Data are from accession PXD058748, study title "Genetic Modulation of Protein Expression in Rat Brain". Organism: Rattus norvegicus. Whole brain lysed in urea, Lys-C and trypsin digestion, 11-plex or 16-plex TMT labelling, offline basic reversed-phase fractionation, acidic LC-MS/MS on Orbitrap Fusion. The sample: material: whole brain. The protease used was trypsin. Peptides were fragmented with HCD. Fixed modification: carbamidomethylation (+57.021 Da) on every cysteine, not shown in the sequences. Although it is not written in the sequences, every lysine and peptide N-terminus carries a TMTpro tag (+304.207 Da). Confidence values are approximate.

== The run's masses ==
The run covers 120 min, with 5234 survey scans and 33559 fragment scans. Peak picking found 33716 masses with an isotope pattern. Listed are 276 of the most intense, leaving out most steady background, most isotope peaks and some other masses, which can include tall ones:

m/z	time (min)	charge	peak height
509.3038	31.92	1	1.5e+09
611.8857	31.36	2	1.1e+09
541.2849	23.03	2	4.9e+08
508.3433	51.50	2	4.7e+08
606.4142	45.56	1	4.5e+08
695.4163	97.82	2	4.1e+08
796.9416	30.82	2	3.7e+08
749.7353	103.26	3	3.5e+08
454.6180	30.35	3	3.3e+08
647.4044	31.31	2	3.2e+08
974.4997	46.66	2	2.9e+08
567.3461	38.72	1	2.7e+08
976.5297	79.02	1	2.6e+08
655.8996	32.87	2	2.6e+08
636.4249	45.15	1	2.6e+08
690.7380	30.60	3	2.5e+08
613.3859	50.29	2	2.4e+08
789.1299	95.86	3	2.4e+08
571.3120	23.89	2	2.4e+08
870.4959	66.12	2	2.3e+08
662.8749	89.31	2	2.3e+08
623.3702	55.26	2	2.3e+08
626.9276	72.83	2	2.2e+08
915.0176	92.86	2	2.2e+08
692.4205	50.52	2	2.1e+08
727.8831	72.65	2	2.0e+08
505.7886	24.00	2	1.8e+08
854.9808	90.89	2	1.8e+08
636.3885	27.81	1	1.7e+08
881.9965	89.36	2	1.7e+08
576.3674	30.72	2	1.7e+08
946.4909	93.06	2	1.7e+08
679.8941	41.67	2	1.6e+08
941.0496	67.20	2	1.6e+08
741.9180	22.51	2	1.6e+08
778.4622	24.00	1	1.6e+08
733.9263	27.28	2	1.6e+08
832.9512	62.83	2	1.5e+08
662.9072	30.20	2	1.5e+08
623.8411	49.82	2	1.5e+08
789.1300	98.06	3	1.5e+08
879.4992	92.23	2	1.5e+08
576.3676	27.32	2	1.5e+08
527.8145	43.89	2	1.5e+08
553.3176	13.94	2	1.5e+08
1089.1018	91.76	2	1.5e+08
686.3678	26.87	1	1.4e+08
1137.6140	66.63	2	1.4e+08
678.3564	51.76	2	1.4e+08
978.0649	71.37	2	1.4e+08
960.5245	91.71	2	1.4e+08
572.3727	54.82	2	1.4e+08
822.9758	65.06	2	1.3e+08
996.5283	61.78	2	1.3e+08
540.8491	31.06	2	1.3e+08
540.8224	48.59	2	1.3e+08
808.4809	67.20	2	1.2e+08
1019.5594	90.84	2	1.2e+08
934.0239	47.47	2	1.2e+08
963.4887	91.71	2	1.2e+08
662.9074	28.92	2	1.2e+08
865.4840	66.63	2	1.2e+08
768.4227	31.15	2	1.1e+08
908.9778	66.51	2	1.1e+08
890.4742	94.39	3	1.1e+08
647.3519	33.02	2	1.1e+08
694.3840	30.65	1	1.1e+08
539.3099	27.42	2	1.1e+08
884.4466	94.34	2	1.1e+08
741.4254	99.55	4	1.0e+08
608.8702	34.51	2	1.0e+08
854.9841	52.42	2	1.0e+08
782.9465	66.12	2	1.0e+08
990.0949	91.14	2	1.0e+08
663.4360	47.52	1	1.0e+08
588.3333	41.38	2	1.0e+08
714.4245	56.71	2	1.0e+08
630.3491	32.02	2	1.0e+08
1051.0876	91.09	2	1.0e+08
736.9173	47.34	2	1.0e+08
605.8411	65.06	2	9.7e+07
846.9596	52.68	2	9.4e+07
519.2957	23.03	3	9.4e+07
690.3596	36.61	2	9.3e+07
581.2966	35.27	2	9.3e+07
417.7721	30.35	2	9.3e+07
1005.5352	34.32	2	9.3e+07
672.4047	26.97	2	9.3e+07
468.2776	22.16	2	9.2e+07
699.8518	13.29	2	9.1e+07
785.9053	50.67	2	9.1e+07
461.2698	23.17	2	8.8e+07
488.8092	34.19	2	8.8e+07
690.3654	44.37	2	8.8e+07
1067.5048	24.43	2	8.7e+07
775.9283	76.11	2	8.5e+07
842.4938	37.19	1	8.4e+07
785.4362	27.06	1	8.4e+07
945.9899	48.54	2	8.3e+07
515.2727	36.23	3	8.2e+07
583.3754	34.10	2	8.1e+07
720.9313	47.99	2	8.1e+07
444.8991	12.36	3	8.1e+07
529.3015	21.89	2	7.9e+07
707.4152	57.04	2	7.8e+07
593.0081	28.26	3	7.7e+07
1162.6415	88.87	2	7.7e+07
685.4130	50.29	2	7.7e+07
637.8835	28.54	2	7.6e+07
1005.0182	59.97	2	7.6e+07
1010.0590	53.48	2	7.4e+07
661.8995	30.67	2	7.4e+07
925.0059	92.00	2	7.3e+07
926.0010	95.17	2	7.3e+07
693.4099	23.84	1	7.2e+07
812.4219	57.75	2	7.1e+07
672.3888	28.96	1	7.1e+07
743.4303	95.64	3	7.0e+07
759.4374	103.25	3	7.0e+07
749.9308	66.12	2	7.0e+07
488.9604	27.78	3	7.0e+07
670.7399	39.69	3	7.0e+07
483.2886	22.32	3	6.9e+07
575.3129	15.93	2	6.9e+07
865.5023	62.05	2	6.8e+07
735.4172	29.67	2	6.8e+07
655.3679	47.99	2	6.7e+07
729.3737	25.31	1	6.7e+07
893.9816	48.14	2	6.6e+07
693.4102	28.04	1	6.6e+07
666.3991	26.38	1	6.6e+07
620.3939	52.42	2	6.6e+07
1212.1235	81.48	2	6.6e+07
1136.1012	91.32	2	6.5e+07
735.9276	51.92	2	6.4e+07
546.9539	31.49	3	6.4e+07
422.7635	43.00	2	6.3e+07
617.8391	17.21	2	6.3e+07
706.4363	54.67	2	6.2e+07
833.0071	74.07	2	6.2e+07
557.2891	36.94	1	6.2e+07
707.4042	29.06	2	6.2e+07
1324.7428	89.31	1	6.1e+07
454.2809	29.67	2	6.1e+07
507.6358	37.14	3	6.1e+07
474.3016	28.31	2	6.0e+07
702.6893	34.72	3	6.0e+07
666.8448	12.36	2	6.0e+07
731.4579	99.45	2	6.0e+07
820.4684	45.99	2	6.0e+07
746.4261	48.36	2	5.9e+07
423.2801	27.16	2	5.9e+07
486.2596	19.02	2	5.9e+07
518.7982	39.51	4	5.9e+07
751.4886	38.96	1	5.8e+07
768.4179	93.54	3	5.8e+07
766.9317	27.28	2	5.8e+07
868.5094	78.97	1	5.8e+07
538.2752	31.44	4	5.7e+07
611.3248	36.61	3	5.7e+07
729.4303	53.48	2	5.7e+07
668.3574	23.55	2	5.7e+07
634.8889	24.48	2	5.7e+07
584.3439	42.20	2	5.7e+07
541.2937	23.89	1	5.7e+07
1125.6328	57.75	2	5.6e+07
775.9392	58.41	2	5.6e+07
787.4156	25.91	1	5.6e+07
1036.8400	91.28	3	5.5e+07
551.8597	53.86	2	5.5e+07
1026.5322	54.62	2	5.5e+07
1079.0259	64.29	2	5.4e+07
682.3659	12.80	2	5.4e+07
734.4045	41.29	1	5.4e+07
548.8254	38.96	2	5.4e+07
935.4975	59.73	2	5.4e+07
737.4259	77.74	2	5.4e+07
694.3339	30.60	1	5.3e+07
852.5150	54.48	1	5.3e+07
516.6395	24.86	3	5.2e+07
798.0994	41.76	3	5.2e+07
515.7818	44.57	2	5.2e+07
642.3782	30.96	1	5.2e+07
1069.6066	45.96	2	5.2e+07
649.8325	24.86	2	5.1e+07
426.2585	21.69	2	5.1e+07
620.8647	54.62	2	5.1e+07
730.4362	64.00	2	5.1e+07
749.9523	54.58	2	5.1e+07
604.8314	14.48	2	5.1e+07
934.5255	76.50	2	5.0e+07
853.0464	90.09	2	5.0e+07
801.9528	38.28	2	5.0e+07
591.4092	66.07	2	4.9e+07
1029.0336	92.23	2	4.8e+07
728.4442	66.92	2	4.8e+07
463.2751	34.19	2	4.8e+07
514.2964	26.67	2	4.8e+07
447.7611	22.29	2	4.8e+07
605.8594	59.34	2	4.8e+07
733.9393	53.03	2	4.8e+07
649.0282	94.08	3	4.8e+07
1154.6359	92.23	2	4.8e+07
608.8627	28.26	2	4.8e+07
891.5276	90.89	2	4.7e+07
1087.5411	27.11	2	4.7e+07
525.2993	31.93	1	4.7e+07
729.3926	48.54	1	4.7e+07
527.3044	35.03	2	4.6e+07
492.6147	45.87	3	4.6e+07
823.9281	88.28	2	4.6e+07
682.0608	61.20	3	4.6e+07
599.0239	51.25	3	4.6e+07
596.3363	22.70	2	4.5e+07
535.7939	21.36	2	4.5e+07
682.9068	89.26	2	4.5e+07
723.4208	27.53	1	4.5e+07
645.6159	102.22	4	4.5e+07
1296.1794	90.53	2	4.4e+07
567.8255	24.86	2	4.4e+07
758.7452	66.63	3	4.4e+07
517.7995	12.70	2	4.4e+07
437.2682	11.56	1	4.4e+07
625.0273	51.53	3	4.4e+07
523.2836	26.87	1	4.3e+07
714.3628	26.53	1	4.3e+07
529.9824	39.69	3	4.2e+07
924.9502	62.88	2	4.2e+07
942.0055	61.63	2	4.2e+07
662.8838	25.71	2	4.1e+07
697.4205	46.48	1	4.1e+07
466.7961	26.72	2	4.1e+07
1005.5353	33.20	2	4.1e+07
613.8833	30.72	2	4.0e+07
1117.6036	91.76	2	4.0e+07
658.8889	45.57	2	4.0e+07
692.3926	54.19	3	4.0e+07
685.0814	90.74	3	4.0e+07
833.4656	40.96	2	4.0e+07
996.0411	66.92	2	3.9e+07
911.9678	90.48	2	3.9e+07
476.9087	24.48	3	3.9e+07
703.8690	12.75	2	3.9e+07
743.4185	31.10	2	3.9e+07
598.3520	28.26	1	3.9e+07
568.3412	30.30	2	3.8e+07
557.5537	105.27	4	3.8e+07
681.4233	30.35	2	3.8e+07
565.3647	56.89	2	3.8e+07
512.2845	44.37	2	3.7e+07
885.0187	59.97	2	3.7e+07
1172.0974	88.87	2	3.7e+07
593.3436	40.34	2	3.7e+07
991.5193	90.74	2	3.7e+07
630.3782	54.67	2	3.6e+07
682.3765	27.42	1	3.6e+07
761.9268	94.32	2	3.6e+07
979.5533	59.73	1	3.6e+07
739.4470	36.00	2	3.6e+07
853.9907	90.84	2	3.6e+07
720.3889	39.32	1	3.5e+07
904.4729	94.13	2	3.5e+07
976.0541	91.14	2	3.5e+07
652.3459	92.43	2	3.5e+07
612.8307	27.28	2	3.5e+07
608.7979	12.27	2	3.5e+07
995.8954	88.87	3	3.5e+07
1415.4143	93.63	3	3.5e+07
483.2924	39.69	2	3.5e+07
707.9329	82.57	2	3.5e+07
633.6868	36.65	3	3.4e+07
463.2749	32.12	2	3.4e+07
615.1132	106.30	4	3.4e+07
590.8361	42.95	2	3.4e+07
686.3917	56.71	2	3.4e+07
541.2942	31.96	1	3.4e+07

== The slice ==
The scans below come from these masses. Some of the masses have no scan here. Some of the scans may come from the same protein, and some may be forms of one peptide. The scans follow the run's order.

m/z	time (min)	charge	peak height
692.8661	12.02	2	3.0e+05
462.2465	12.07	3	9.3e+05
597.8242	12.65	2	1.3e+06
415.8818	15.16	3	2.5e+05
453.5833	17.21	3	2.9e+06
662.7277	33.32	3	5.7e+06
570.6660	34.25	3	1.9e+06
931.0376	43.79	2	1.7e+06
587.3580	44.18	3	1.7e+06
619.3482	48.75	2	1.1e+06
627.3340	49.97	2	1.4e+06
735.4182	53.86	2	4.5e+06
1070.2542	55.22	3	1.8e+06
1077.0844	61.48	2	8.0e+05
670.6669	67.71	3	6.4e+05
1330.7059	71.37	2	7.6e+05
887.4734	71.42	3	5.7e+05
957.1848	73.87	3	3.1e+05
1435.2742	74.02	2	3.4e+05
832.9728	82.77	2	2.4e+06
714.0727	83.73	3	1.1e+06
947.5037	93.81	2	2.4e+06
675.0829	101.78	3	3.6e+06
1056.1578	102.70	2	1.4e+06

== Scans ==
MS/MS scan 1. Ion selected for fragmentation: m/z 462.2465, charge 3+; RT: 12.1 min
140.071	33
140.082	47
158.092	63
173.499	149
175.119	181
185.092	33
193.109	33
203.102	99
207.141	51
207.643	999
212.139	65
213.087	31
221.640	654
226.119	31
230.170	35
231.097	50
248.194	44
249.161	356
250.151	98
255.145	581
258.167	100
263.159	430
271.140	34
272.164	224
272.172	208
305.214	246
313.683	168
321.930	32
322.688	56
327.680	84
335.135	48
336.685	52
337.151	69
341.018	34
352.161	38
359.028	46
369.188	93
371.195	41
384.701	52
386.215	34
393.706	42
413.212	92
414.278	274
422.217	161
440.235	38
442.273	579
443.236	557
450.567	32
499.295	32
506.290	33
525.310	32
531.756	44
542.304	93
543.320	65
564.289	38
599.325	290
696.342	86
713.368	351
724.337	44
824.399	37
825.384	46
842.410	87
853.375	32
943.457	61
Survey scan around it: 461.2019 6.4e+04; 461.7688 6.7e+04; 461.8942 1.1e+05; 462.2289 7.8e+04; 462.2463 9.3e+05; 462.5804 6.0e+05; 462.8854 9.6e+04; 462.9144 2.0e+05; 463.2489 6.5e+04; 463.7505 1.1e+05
Call: HTENGVGNPR
Confidence: firm
Peaks accounted for: 158.092 y1-NH3 | 175.119 y1 | 203.102 int. TE-CO | 213.087 int. TE-H2O | 221.640 b1²⁺ | 231.097 int. TE | 255.145 y2-NH3 | 263.159 b2-H2O²⁺ | 271.140 int. NGV | 272.164 b2²⁺ | 272.172 y2 | 305.214 cleaved tag | 327.680 b3-H2O²⁺ | 336.685 b3²⁺ | 369.188 y3-NH3 | 384.701 b4-H2O²⁺ | 386.215 y3 | 393.706 b4²⁺ | 413.212 b5-H2O²⁺ | 414.278 a1 | 422.217 b5²⁺ | 442.273 b1 | 443.236 y4 | 525.310 b2-H2O | 542.304 y5 | 543.320 b2 | 599.325 y6 | 696.342 y7-NH3 | 713.368 y7 | 824.399 y8-H2O | 825.384 y8-NH3 | 842.410 y8 | 943.457 y9

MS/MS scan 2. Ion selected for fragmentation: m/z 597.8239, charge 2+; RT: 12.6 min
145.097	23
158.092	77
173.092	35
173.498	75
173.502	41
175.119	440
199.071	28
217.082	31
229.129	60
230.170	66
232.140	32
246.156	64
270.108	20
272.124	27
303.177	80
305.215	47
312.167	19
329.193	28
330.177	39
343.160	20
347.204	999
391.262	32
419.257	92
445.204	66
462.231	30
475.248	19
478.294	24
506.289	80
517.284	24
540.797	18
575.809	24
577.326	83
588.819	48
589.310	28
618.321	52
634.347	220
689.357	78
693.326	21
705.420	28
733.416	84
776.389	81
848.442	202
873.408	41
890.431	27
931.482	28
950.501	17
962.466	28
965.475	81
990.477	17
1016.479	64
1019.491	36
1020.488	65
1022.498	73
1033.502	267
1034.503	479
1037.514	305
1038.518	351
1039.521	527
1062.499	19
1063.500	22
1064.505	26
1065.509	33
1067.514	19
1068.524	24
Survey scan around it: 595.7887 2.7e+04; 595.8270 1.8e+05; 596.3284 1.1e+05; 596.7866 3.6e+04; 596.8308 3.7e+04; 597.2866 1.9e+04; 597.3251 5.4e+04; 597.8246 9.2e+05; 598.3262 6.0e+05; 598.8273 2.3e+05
Call: NSAGVDTAR
Confidence: firm
Peaks accounted for: 145.097 int. TA-CO | 158.092 y1-NH3 | 173.092 int. TA | 175.119 y1 | 199.071 int. DT-H2O | 217.082 int. DT | 229.129 y2-NH3 | 246.156 y2 | 272.124 int. GVD | 305.215 cleaved tag | 329.193 y3-H2O | 330.177 y3-NH3 | 343.160 int. AGVD | 347.204 y3 | 391.262 a1 | 419.257 b1 | 445.204 y4-NH3 | 462.231 y4 | 478.294 a2 | 506.289 b2 | 577.326 b3 | 588.819 precursor-H2O²⁺ | 589.310 precursor-NH3²⁺ | 618.321 y6 | 634.347 b4 | 689.357 y7 | 705.420 a5 | 733.416 b5 | 776.389 y8 | 848.442 b6 | 931.482 b7-H2O

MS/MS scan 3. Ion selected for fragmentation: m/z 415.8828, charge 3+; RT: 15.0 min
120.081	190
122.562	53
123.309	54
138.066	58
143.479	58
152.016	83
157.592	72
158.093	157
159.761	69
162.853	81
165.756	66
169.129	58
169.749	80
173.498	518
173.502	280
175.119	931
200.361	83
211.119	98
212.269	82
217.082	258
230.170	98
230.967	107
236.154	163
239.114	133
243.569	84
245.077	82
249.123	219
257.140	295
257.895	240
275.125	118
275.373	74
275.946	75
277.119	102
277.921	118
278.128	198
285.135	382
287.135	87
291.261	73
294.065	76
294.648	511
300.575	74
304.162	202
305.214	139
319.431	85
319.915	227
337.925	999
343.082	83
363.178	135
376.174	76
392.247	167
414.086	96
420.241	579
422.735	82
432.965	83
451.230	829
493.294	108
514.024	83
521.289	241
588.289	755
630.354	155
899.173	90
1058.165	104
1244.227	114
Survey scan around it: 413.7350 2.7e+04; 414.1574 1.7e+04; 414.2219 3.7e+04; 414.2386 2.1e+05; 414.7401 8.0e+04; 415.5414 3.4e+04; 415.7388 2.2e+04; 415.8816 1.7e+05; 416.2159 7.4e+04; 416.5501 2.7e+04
Call: DTHHFER
Confidence: good
Peaks accounted for: 120.081 imm. F | 158.093 y1-NH3 | 175.119 y1 | 211.119 int. TH-CO | 239.114 int. TH | 249.123 int. FE-CO | 257.140 int. HF-CO | 275.125 int. HH | 277.119 int. FE | 285.135 int. HF | 287.135 y2-NH3 | 294.648 y4²⁺ | 304.162 y2 | 305.214 cleaved tag | 363.178 y5²⁺ | 376.174 int. THH | 392.247 a1 | 420.241 b1 | 451.230 y3 | 493.294 a2 | 521.289 b2 | 588.289 y4 | 630.354 a3

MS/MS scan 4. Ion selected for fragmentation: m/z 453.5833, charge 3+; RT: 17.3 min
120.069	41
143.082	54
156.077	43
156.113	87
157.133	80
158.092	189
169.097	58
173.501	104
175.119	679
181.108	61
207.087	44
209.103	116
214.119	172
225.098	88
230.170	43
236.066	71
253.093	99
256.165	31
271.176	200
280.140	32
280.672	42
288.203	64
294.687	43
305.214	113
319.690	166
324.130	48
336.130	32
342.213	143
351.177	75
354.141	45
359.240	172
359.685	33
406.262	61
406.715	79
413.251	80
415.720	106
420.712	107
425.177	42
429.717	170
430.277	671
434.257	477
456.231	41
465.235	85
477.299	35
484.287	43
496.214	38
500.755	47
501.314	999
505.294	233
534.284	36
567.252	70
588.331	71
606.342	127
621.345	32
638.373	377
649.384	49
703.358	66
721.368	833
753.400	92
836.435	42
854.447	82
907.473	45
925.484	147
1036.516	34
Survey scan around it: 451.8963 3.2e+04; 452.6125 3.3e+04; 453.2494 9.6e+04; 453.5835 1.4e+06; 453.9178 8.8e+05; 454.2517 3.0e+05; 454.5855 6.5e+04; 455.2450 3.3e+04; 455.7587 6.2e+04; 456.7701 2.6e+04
Call: EATDHAAALR
Confidence: firm
Peaks accounted for: 143.082 int. AA | 158.092 y1-NH3 | 175.119 y1 | 181.108 int. HA-CO | 209.103 int. HA | 214.119 int. AAA | 225.098 int. DH-CO | 253.093 int. DH | 256.165 int. AAL | 271.176 y2-NH3 | 280.140 int. HAA | 288.203 y2 | 305.214 cleaved tag | 319.690 y6²⁺ | 324.130 int. DHA | 336.130 int. TDH-H2O | 342.213 y3-NH3 | 351.177 int. HAAA | 354.141 int. TDH | 359.240 y3 | 406.262 a1 | 413.251 y4-NH3 | 420.712 b5-H2O²⁺ | 425.177 int. ATDH | 429.717 b5²⁺ | 430.277 y4 | 434.257 b1 | 456.231 b6-H2O²⁺ | 465.235 b6²⁺ | 477.299 a2 | 484.287 y5-NH3 | 500.755 b7²⁺ | 501.314 y5 | 505.294 b2 | 588.331 b3-H2O | 606.342 b3 | 621.345 y6-NH3 | 638.373 y6 | 703.358 b4-H2O | 721.368 b4 | 753.400 y7 | 836.435 y8-H2O | 854.447 y8 | 907.473 y9-H2O | 925.484 y9

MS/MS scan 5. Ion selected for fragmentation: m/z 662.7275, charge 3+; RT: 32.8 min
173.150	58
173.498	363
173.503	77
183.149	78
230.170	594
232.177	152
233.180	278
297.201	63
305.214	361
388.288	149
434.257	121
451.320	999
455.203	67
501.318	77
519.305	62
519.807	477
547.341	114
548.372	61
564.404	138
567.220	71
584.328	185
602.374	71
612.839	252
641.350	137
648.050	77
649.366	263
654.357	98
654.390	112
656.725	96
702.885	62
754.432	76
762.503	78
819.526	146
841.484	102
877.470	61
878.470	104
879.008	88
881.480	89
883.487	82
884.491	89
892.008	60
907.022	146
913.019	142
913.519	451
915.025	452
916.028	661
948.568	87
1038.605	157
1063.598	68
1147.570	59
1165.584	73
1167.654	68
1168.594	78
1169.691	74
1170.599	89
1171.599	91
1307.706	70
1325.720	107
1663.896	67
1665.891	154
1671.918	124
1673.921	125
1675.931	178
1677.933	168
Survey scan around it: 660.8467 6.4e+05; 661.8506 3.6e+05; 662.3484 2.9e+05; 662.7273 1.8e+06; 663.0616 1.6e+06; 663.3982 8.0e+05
Call: GKEDEGTPIK
Confidence: firm
Peaks accounted for: 305.214 cleaved tag | 451.320 y1 | 519.807 b4²⁺ | 564.404 y2 | 584.328 b5²⁺ | 612.839 b6²⁺ | 654.357 b7-H2O²⁺ | 656.725 precursor-H2O³⁺ | 702.885 b8-H2O²⁺ | 762.503 y4 | 819.526 y5 | 948.568 y6 | 1038.605 b4 | 1063.598 y7 | 1167.654 b5 | 1307.706 b7-H2O | 1325.720 b7

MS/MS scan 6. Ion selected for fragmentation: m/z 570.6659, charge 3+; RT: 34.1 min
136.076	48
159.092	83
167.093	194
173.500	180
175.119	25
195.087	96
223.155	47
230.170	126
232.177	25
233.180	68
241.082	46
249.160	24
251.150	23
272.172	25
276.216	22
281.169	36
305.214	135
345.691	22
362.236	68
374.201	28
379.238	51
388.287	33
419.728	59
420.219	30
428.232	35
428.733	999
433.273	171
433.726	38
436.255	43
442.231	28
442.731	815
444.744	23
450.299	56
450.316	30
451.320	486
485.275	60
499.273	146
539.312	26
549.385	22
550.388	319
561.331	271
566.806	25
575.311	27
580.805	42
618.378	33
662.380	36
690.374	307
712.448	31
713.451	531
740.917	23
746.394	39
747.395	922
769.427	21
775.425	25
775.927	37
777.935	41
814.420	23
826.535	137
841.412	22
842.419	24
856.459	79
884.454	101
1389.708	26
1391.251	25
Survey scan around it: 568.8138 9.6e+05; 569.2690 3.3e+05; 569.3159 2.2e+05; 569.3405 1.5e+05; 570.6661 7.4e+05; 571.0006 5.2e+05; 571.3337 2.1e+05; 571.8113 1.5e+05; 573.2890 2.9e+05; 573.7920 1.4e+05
Call: GAQEGHIYVK
Confidence: firm
Peaks accounted for: 136.076 imm. Y | 167.093 int. GH-CO | 195.087 int. GH | 223.155 int. HI-CO | 251.150 int. HI | 305.214 cleaved tag | 362.236 b1 | 433.273 b2 | 433.726 b6-H2O²⁺ | 442.731 b6²⁺ | 451.320 y1 | 499.273 b7²⁺ | 550.388 y2 | 561.331 b3 | 580.805 b8²⁺ | 662.380 a4 | 690.374 b4 | 713.451 y3 | 747.395 b5 | 826.535 y4 | 856.459 a6 | 884.454 b6

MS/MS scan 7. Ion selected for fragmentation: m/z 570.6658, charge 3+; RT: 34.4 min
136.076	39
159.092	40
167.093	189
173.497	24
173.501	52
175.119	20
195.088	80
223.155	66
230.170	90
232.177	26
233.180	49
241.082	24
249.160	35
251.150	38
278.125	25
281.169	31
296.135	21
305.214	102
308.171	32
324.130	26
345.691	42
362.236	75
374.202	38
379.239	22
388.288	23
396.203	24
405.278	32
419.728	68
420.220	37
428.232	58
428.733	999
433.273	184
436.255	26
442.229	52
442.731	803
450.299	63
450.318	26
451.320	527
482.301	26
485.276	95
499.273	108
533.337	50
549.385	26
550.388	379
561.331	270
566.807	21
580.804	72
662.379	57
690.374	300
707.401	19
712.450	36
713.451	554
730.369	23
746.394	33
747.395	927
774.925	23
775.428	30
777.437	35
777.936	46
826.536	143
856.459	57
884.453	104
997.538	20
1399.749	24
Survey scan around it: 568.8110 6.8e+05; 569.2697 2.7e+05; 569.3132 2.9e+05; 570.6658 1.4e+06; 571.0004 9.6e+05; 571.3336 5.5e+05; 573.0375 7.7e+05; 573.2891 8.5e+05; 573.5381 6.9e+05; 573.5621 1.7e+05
Same precursor as scan 6 and at about the same time. The peaks in common include scan 6's b6, b6²⁺, b7²⁺, b8²⁺, y1, y2, y3 and y4.
Call: GAQEGHIYVK
Confidence: firm
Peaks accounted for: 136.076 imm. Y | 167.093 int. GH-CO | 195.088 int. GH | 223.155 int. HI-CO | 251.150 int. HI | 305.214 cleaved tag | 308.171 int. GHI | 324.130 int. EGH | 362.236 b1 | 405.278 a2 | 433.273 b2 | 442.731 b6²⁺ | 451.320 y1 | 482.301 y5²⁺ | 499.273 b7²⁺ | 533.337 a3 | 550.388 y2 | 561.331 b3 | 580.804 b8²⁺ | 662.379 a4 | 690.374 b4 | 713.451 y3 | 730.369 b5-NH3 | 747.395 b5 | 826.536 y4 | 856.459 a6 | 884.453 b6 | 997.538 b7

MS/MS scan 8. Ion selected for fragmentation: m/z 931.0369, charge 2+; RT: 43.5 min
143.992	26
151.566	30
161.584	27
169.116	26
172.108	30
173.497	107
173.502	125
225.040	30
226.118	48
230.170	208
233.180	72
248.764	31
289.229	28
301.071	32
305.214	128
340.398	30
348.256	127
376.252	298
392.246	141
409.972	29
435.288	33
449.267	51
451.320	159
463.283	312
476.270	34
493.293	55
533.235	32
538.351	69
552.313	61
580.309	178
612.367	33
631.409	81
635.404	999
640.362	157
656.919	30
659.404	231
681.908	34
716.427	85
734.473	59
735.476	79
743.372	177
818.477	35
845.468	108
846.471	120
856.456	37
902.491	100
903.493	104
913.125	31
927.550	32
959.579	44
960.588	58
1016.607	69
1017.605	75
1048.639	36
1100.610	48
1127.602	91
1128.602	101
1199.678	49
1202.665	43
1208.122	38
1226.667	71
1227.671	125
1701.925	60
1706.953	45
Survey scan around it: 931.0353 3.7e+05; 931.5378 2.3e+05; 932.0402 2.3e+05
Call: ASPVGEGPQVPSK
Confidence: firm
Peaks accounted for: 226.118 int. PQ | 305.214 cleaved tag | 348.256 a1 | 376.252 b1 | 435.288 a2 | 451.320 y1 | 463.283 b2 | 538.351 y2 | 631.409 a4 | 635.404 y3 | 659.404 b4 | 716.427 b5 | 734.473 y4 | 845.468 b6 | 902.491 b7 | 903.493 b7+i | 959.579 y6 | 1016.607 y7 | 1017.605 y7+i | 1127.602 b9 | 1128.602 b9+i | 1202.665 y9 | 1226.667 b10

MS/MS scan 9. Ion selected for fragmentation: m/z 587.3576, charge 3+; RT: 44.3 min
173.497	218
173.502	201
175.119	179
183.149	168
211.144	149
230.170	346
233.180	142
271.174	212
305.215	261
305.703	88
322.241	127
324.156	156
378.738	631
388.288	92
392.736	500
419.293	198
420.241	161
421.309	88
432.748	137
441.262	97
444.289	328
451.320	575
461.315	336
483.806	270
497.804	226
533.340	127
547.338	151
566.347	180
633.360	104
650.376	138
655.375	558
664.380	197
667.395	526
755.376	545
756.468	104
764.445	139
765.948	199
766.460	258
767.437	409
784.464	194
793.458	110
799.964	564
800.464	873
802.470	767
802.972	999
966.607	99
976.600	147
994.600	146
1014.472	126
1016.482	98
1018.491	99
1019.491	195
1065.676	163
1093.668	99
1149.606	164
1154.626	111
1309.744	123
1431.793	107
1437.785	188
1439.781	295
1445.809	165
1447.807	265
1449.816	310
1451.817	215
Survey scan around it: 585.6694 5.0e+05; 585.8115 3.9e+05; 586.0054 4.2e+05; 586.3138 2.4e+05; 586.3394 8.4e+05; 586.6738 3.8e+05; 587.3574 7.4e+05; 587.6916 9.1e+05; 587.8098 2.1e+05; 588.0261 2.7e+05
Call: RPPEPLVTDK
Confidence: firm
Peaks accounted for: 271.174 b2-NH3²⁺ | 305.215 cleaved tag | 324.156 int. PPE | 392.736 b4²⁺ | 432.748 b5-NH3²⁺ | 441.262 b5²⁺ | 451.320 y1 | 461.315 b1 | 497.804 b6²⁺ | 547.338 b7²⁺ | 566.347 y2 | 633.360 int. PPEPLV | 650.376 y9²⁺ | 655.375 b9²⁺ | 667.395 y3 | 756.468 a4 | 766.460 y4 | 767.437 b4-NH3 | 784.464 b4 | 966.607 a6 | 976.600 y6 | 994.600 b6 | 1065.676 a7 | 1093.668 b7 | 1309.744 b9

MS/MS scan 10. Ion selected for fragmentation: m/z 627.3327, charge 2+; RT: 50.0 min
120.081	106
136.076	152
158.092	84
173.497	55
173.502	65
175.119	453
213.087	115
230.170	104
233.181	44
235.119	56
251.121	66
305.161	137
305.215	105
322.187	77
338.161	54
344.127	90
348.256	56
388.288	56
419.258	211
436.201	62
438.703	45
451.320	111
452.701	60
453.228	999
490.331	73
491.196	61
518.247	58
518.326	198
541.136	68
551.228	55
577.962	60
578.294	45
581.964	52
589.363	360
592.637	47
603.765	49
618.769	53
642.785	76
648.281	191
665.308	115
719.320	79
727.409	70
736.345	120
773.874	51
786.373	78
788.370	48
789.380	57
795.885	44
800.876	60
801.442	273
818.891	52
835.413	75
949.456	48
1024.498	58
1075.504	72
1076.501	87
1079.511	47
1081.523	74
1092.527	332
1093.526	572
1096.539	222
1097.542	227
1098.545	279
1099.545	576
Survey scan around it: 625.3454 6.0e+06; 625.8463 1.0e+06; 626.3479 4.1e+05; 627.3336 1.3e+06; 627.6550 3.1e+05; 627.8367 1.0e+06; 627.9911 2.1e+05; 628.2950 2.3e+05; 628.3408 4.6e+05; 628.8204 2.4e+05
Call: NVAPDMFR
Confidence: firm
Peaks accounted for: 120.081 imm. F | 158.092 y1-NH3 | 175.119 y1 | 213.087 int. PD | 305.161 y2-NH3 | 305.215 cleaved tag | 322.187 y2 | 344.127 int. PDM | 419.258 b1 | 436.201 y3-NH3 | 453.228 y3 | 490.331 a2 | 491.196 int. PDMF | 518.326 b2 | 551.228 y4-NH3 | 589.363 b3 | 648.281 y5-NH3 | 665.308 y5 | 719.320 y6-NH3 | 736.345 y6 | 801.442 b5 | 835.413 y7

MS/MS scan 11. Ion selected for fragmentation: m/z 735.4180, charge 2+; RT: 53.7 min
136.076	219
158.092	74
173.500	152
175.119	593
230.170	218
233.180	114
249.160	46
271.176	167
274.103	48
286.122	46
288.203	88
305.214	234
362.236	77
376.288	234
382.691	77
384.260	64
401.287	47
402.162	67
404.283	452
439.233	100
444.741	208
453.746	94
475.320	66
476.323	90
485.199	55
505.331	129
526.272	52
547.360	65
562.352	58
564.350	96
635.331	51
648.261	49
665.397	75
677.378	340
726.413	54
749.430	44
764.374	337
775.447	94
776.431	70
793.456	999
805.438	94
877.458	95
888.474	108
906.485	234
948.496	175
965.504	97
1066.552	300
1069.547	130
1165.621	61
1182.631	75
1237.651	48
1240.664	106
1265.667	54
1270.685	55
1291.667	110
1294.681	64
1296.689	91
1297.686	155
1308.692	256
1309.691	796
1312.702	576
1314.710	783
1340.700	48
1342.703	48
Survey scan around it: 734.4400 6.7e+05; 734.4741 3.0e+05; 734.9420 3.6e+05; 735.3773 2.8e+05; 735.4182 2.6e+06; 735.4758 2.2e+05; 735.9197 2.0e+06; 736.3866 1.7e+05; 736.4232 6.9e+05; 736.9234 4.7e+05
Call: VTGDQTYLLR
Confidence: firm
Peaks accounted for: 136.076 imm. Y | 158.092 y1-NH3 | 175.119 y1 | 271.176 y2-NH3 | 274.103 int. TGD | 288.203 y2 | 305.214 cleaved tag | 376.288 a1 | 384.260 y3-NH3 | 401.287 y3 | 402.162 int. TGDQ | 404.283 b1 | 505.331 b2 | 562.352 b3 | 564.350 y4 | 665.397 y5 | 677.378 b4 | 726.413 precursor-H2O²⁺ | 775.447 y6-H2O | 776.431 y6-NH3 | 793.456 y6 | 805.438 b5 | 888.474 b6-H2O | 906.485 b6 | 965.504 y8 | 1066.552 y9 | 1069.547 b7 | 1182.631 b8

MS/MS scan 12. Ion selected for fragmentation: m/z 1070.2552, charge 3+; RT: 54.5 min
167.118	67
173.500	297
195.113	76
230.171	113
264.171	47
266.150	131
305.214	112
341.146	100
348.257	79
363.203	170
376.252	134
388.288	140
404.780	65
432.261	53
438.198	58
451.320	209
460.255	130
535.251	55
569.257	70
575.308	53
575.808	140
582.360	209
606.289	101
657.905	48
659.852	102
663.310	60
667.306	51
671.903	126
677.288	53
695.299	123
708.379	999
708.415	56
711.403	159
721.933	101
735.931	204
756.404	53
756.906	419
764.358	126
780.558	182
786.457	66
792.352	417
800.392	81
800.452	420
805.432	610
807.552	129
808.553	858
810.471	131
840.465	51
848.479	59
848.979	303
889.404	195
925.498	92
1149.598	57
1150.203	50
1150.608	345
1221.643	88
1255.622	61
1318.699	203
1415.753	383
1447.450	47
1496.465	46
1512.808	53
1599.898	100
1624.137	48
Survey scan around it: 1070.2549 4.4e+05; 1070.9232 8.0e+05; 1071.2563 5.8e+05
Call: AKPPPGGEQEPPPPAPQDVEMK
Confidence: firm
Peaks accounted for: 167.118 int. PP-CO | 195.113 int. PP | 266.150 int. PPA | 305.214 cleaved tag | 341.146 int. PQD | 348.257 a1 | 363.203 int. PPPA | 376.252 b1 | 404.780 b2²⁺ | 438.198 int. PPGGE | 451.320 y1 | 460.255 int. PPPPA | 535.251 int. PPPGGE | 569.257 int. PQDVE | 575.808 y7²⁺ | 582.360 y2 | 606.289 int. PPAPQD | 659.852 y9²⁺ | 671.903 b8²⁺ | 708.379 y10²⁺ | 711.403 y3 | 735.931 b9²⁺ | 756.906 y11²⁺ | 780.558 a2 | 800.452 b10²⁺ | 805.432 y12²⁺ | 808.553 b2 | 810.471 y4 | 840.465 b11-NH3²⁺ | 848.979 b11²⁺ | 925.498 y5 | 1150.608 y7 | 1221.643 y8 | 1318.699 y9 | 1415.753 y10 | 1512.808 y11 | 1599.898 b10

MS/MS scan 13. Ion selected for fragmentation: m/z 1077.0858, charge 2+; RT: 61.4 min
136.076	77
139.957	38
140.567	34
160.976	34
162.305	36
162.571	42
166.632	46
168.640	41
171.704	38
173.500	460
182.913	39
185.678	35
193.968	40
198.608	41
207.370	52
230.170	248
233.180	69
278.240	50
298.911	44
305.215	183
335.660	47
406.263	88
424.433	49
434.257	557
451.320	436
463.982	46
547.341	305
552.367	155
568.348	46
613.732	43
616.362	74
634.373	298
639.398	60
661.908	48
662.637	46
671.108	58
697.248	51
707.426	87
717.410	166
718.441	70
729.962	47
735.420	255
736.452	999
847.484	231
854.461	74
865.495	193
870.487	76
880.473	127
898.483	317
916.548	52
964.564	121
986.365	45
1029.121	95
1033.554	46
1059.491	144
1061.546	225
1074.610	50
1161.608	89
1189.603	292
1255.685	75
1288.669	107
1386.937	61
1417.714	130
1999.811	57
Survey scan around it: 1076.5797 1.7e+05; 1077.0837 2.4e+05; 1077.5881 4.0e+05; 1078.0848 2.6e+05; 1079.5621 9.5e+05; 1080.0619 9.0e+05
Call: ELSTYYQVEPSTK
Confidence: firm
Peaks accounted for: 136.076 imm. Y | 305.215 cleaved tag | 406.263 a1 | 434.257 b1 | 451.320 y1 | 547.341 b2 | 552.367 y2 | 616.362 b3-H2O | 634.373 b3 | 639.398 y3 | 707.426 a4 | 717.410 b4-H2O | 718.441 y4-H2O | 735.420 b4 | 736.452 y4 | 847.484 y5-H2O | 865.495 y5 | 870.487 a5 | 880.473 b5-H2O | 898.483 b5 | 964.564 y6 | 1033.554 a6 | 1061.546 b6 | 1074.610 y7-H2O | 1161.608 a7 | 1189.603 b7 | 1255.685 y8 | 1288.669 b8 | 1417.714 b9

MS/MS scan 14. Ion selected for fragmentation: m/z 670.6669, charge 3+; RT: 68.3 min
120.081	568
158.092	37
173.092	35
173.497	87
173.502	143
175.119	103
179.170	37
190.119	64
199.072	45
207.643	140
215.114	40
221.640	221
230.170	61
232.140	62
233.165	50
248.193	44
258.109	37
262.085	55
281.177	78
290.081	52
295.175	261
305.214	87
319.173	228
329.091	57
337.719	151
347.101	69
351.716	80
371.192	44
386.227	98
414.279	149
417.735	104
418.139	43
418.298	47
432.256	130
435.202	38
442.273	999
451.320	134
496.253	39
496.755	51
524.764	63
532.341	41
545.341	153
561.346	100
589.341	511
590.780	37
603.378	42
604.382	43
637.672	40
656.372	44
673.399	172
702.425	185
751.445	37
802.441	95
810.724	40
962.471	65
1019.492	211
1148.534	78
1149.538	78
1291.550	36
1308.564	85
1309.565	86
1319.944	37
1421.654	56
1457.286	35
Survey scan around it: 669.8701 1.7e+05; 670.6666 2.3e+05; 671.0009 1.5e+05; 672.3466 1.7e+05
Call: HFICEGCEQLLSGR
Confidence: firm
Peaks accounted for: 120.081 imm. F | 158.092 y1-NH3 | 175.119 y1 | 215.114 y2-NH3 | 221.640 b1²⁺ | 232.140 y2 | 258.109 int. EQ | 262.085 int. CE-CO | 290.081 int. CE | 295.175 b2²⁺ | 305.214 cleaved tag | 319.173 y3 | 329.091 int. CEG-H2O | 347.101 int. CEG | 351.716 b3²⁺ | 371.192 int. EQL | 414.279 a1 | 418.139 int. CEQ | 432.256 y4 | 442.273 b1 | 496.253 b5²⁺ | 524.764 b6²⁺ | 545.341 y5 | 561.346 a2 | 589.341 b2 | 656.372 y6-NH3 | 673.399 y6 | 702.425 b3 | 802.441 y7 | 962.471 y8 | 1019.492 y9 | 1148.534 y10 | 1149.538 y10+i | 1291.550 y11-NH3 | 1308.564 y11 | 1309.565 y11+i | 1421.654 y12

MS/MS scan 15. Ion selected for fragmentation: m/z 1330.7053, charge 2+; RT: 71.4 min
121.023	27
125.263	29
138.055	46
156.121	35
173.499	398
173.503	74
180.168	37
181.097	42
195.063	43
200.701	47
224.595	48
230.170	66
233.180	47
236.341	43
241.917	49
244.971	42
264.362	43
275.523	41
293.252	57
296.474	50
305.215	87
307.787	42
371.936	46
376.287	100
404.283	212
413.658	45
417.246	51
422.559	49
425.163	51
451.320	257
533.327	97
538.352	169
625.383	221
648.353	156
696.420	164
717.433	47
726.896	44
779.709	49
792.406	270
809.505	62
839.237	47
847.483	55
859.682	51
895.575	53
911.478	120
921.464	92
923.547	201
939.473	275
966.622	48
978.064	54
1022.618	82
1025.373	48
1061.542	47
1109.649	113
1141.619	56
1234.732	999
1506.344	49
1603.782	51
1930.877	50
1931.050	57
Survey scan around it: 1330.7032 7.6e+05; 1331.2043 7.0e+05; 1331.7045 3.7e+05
Call: VEDGSFPSGGNTVSVNLASSK
Confidence: firm
Peaks accounted for: 305.215 cleaved tag | 376.287 a1 | 404.283 b1 | 451.320 y1 | 533.327 b2 | 538.352 y2 | 625.383 y3 | 648.353 b3 | 696.420 y4 | 792.406 b5 | 809.505 y5 | 911.478 a6 | 921.464 b6-H2O | 923.547 y6 | 939.473 b6 | 1022.618 y7 | 1109.649 y8

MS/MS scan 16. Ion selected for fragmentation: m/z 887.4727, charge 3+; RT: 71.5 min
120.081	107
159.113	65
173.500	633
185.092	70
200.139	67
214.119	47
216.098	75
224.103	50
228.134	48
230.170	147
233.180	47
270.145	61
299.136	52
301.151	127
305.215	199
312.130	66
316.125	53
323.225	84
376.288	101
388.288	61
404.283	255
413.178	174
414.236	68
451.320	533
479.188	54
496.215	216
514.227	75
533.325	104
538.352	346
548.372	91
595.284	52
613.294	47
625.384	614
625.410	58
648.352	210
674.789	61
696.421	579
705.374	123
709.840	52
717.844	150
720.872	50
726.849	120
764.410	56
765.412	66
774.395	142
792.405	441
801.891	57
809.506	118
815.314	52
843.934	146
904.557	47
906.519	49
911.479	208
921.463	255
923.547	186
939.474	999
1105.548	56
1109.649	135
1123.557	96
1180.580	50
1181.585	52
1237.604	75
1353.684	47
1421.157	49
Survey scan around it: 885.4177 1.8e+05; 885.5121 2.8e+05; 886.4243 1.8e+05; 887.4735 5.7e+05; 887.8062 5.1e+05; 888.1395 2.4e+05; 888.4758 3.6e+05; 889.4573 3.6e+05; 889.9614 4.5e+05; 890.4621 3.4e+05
Same neutral mass as scan 15, in a different charge state and at about the same time. Shared peaks include scan 15's b6, y1, y2, y3, y4, y5, y6 and y8.
Call: VEDGSFPSGGNTVSVNLASSK
Confidence: firm
Peaks accounted for: 120.081 imm. F | 185.092 int. PS | 200.139 int. NL-CO | 214.119 int. VN | 216.098 int. NT | 228.134 int. NL | 299.136 int. PSGG | 301.151 int. SVN | 305.215 cleaved tag | 316.125 int. SGGN | 376.288 a1 | 404.283 b1 | 413.178 int. PSGGN | 414.236 int. SVNL | 451.320 y1 | 514.227 int. PSGGNT | 533.325 b2 | 538.352 y2 | 625.384 y3 | 648.352 b3 | 696.421 y4 | 705.374 b4 | 764.410 a5 | 774.395 b5-H2O | 792.405 b5 | 809.506 y5 | 906.519 y6-NH3 | 911.479 a6 | 921.463 b6-H2O | 923.547 y6 | 939.474 b6 | 1105.548 b8-H2O | 1109.649 y8 | 1123.557 b8 | 1180.580 b9 | 1181.585 b9+i | 1237.604 b10

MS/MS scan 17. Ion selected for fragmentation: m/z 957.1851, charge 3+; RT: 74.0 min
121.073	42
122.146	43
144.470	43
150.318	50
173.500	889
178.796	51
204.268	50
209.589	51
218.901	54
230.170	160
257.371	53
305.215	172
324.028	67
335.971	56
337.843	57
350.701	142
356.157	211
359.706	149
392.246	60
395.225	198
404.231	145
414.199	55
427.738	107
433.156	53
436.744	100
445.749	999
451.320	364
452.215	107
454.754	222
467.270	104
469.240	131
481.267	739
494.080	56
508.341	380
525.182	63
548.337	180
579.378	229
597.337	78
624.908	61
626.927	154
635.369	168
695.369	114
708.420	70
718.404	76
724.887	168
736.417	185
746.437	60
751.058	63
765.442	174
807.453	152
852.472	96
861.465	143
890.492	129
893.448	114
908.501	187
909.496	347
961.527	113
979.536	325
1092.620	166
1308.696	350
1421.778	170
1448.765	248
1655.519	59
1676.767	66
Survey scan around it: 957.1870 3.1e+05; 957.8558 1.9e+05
Call: SGVSTATAITDIPSGNLAGSGEAGK
Confidence: firm
Peaks accounted for: 305.215 cleaved tag | 356.157 int. PSGN | 392.246 b1 | 451.320 y1 | 469.240 int. PSGNL | 508.341 y2 | 548.337 b3 | 579.378 y3 | 635.369 b4 | 708.420 y4 | 718.404 b5-H2O | 724.887 y13²⁺ | 736.417 b5 | 765.442 y5 | 807.453 b6 | 852.472 y6 | 890.492 b7-H2O | 908.501 b7 | 909.496 y7 | 961.527 b8-H2O | 979.536 b8 | 1092.620 b9 | 1308.696 b11 | 1421.778 b12 | 1448.765 y13

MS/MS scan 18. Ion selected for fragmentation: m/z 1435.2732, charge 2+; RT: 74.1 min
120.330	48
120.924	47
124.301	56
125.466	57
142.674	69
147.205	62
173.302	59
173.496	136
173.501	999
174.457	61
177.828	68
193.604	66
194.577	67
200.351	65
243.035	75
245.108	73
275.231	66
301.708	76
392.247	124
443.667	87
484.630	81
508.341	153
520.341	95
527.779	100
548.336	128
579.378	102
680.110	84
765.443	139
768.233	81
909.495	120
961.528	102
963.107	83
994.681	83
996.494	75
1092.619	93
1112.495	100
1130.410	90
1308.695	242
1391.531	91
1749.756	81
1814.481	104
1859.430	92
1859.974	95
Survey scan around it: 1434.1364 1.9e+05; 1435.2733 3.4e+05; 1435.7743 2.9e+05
The same neutral mass as scan 17, in a different charge state and at about the same time. The peaks in common include scan 17's b1, b3, b9, b11, y2, y3, y5 and y7.
Call: SGVSTATAITDIPSGNLAGSGEAGK
Confidence: good
Peaks accounted for: 392.247 b1 | 508.341 y2 | 520.341 a3 | 548.336 b3 | 579.378 y3 | 765.443 y5 | 909.495 y7 | 961.528 b8-H2O | 1092.619 b9 | 1308.695 b11

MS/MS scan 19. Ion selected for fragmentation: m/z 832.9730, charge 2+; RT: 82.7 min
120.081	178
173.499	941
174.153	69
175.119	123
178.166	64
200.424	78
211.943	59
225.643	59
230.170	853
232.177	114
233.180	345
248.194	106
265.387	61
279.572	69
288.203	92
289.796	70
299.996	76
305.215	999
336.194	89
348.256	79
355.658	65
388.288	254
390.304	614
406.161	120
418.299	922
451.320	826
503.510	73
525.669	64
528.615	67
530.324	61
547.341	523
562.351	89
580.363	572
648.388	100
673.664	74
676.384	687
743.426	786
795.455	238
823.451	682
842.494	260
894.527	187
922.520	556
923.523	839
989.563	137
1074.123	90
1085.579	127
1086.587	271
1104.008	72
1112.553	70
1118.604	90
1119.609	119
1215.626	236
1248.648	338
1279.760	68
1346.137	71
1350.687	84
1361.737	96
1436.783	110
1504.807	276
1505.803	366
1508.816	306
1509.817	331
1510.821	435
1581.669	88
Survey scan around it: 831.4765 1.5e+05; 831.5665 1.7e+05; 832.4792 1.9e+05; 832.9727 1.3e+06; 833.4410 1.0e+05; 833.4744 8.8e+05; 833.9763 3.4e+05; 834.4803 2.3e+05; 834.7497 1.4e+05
Call: IEEFVYEK
Confidence: firm
Peaks accounted for: 120.081 imm. F | 305.215 cleaved tag | 390.304 a1 | 406.161 int. EEF | 418.299 b1 | 451.320 y1 | 547.341 b2 | 562.351 y2-H2O | 580.363 y2 | 648.388 a3 | 676.384 b3 | 743.426 y3 | 795.455 a4 | 823.451 b4 | 842.494 y4 | 894.527 a5 | 922.520 b5 | 989.563 y5 | 1085.579 b6 | 1118.604 y6 | 1119.609 y6+i

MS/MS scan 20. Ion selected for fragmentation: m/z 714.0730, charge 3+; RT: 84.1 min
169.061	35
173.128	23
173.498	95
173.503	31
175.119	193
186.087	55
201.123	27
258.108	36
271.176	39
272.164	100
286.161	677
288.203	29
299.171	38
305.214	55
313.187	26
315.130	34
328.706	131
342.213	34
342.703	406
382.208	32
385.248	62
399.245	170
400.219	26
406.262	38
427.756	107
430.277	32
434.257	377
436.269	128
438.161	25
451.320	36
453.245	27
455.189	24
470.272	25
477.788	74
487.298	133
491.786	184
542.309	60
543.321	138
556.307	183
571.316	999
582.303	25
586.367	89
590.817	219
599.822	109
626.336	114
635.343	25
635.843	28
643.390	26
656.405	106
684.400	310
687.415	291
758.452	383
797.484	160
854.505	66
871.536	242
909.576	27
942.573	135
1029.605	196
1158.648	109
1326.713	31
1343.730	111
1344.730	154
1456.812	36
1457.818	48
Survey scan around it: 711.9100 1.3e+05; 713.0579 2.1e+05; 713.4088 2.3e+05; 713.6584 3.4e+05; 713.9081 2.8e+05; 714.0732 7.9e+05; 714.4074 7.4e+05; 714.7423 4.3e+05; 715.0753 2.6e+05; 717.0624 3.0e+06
Call: EHIIGQESAIATVGAAIR
Confidence: firm
Peaks accounted for: 173.128 int. TV-CO | 175.119 y1 | 186.087 int. GQ | 201.123 int. TV | 258.108 int. QE | 271.176 y2-NH3 | 286.161 b2²⁺ | 288.203 y2 | 299.171 int. IGQ | 305.214 cleaved tag | 313.187 int. GAAI | 315.130 int. GQE | 342.213 y3-NH3 | 342.703 b3²⁺ | 399.245 b4²⁺ | 406.262 a1 | 427.756 b5²⁺ | 430.277 y4 | 434.257 b1 | 436.269 y9²⁺ | 470.272 y5-NH3 | 487.298 y5 | 491.786 b6²⁺ | 543.321 a2 | 556.307 b7²⁺ | 571.316 b2 | 586.367 y6 | 590.817 b8-H2O²⁺ | 599.822 b8²⁺ | 626.336 b9-H2O²⁺ | 635.343 b9²⁺ | 635.843 b9²⁺+i | 656.405 a3 | 684.400 b3 | 687.415 y7 | 758.452 y8 | 797.484 b4 | 854.505 b5 | 871.536 y9 | 942.573 y10 | 1029.605 y11 | 1158.648 y12 | 1343.730 y14 | 1344.730 y14+i | 1456.812 y15 | 1457.818 y15+i

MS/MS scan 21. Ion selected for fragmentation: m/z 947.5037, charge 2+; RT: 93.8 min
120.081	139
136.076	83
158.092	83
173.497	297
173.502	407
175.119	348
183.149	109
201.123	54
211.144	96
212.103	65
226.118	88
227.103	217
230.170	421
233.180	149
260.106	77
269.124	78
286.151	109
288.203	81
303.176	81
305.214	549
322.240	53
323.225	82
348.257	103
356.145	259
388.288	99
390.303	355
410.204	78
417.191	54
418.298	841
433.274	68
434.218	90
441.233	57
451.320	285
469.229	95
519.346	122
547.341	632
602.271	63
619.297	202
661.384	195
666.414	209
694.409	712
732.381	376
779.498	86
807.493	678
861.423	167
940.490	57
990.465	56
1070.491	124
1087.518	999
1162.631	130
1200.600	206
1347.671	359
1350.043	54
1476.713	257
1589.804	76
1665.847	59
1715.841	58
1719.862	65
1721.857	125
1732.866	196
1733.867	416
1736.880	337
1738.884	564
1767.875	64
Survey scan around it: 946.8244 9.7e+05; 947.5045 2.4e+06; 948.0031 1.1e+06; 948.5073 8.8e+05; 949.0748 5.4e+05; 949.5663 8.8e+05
Call: LEFLPEEIGQMQR
Confidence: firm
Peaks accounted for: 120.081 imm. F | 158.092 y1-NH3 | 175.119 y1 | 183.149 int. LP-CO | 211.144 int. LP | 227.103 int. PE | 260.106 int. QM | 286.151 y2-NH3 | 303.176 y2 | 305.214 cleaved tag | 356.145 int. PEE | 390.303 a1 | 417.191 y3-NH3 | 418.298 b1 | 434.218 y3 | 469.229 int. LPEE | 519.346 a2 | 547.341 b2 | 602.271 y5-NH3 | 619.297 y5 | 666.414 a3 | 694.409 b3 | 732.381 y6 | 779.498 a4 | 807.493 b4 | 861.423 y7 | 990.465 y8 | 1070.491 y9-NH3 | 1087.518 y9 | 1162.631 b7 | 1200.600 y10 | 1347.671 y11 | 1476.713 y12

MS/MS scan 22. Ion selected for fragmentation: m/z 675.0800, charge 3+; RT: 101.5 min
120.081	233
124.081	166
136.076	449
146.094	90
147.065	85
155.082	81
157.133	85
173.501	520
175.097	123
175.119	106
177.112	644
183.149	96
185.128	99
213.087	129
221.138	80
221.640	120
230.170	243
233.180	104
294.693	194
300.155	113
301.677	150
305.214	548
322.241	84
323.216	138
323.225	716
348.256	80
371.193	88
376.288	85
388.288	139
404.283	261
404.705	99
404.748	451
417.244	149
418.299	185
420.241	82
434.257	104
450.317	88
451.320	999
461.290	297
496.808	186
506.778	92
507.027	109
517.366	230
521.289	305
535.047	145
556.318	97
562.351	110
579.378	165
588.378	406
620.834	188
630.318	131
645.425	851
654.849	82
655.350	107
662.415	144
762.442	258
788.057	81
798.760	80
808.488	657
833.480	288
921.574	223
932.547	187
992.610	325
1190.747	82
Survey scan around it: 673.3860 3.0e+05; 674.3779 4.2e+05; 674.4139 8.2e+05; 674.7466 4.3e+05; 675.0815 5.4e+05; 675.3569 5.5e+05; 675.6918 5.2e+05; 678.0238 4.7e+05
Call: VIQYLAVVASSHK
Confidence: firm
Peaks accounted for: 136.076 imm. Y | 157.133 int. LA-CO | 185.128 int. LA | 294.693 y2²⁺ | 305.214 cleaved tag | 376.288 a1 | 404.283 b1 | 417.244 y5²⁺ | 451.320 y1 | 517.366 b2 | 588.378 y2 | 645.425 b3 | 762.442 y4 | 808.488 b4 | 833.480 y5 | 921.574 b5 | 932.547 y6 | 992.610 b6 | 1190.747 b8

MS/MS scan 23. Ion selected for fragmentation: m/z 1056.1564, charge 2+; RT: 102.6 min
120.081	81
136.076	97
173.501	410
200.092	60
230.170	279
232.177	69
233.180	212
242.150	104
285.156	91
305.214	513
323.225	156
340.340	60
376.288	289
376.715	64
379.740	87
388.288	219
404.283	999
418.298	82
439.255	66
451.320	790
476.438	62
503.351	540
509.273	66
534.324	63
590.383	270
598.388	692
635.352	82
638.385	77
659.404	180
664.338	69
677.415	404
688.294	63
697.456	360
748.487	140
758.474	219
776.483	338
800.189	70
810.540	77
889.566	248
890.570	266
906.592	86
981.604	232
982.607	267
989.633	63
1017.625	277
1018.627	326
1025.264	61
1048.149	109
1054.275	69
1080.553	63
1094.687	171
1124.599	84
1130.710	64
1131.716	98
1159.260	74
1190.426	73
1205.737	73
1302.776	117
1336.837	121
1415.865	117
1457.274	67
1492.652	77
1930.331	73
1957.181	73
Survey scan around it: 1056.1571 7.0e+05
Call: VVSSVLQLGNIVFK
Confidence: firm
Peaks accounted for: 120.081 imm. F | 242.150 int. LQ | 285.156 int. LGN | 305.214 cleaved tag | 376.288 a1 | 404.283 b1 | 451.320 y1 | 503.351 b2 | 590.383 b3 | 598.388 y2 | 659.404 b4-H2O | 677.415 b4 | 697.456 y3 | 748.487 a5 | 758.474 b5-H2O | 776.483 b5 | 810.540 y4 | 889.566 b6 | 890.570 b6+i | 981.604 y6 | 982.607 y6+i | 989.633 a7 | 1017.625 b7 | 1018.627 b7+i | 1094.687 y7 | 1130.710 b8

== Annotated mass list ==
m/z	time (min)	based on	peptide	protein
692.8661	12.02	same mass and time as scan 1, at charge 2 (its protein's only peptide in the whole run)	HTENGVGNPR	Ppp1r13b (rests on one peptide)
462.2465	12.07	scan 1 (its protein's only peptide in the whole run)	HTENGVGNPR	Ppp1r13b (rests on one peptide)
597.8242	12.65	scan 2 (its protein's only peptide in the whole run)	NSAGVDTAR	Wars2 (rests on one peptide)
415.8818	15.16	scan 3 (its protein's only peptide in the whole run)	DTHHFER	Hecw2 (rests on one peptide)
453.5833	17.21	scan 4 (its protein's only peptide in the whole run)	EATDHAAALR	Kazn (rests on one peptide)
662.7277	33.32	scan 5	GKEDEGTPIK	Scn2a
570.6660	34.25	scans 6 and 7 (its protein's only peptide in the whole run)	GAQEGHIYVK	Opalin (rests on one peptide)
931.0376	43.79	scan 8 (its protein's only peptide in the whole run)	ASPVGEGPQVPSK	Cdc42ep1 (rests on one peptide)
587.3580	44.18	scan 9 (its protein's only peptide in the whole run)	RPPEPLVTDK	Retsat (rests on one peptide)
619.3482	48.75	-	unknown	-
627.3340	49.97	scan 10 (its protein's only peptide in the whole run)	NVAPDMFR	Pam (rests on one peptide)
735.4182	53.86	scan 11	VTGDQTYLLR	Lancl2
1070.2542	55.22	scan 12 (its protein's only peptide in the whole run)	AKPPPGGEQEPPPPAPQDVEMK	Psmd3 (rests on one peptide)
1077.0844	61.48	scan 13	ELSTYYQVEPSTK	Ryr2
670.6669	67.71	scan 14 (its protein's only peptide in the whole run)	HFICEGCEQLLSGR	Lmcd1 (rests on one peptide)
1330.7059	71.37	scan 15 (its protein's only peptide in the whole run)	VEDGSFPSGGNTVSVNLASSK	Enah (rests on one peptide)
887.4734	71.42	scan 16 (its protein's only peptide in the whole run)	VEDGSFPSGGNTVSVNLASSK	Enah (rests on one peptide)
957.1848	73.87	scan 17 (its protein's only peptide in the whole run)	SGVSTATAITDIPSGNLAGSGEAGK	Coro1b (rests on one peptide)
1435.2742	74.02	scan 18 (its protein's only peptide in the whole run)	SGVSTATAITDIPSGNLAGSGEAGK	Coro1b (rests on one peptide)
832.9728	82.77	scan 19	IEEFVYEK	Sh3glb1
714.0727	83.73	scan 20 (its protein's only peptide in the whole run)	EHIIGQESAIATVGAAIR	RCG39494, isoform CRA_b (A6I6V5) (rests on one peptide)
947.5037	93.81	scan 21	LEFLPEEIGQMQR	Lrrc7
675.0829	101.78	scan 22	VIQYLAVVASSHK	Myh11
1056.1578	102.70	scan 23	VVSSVLQLGNIVFK	Myh11

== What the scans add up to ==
- Scans 22 and 23: 2 peptides of Myosin-11 (Fragments) (Myh11, Q63862). These scans cover residues 47-59 and 212-225 of its 1327 residues.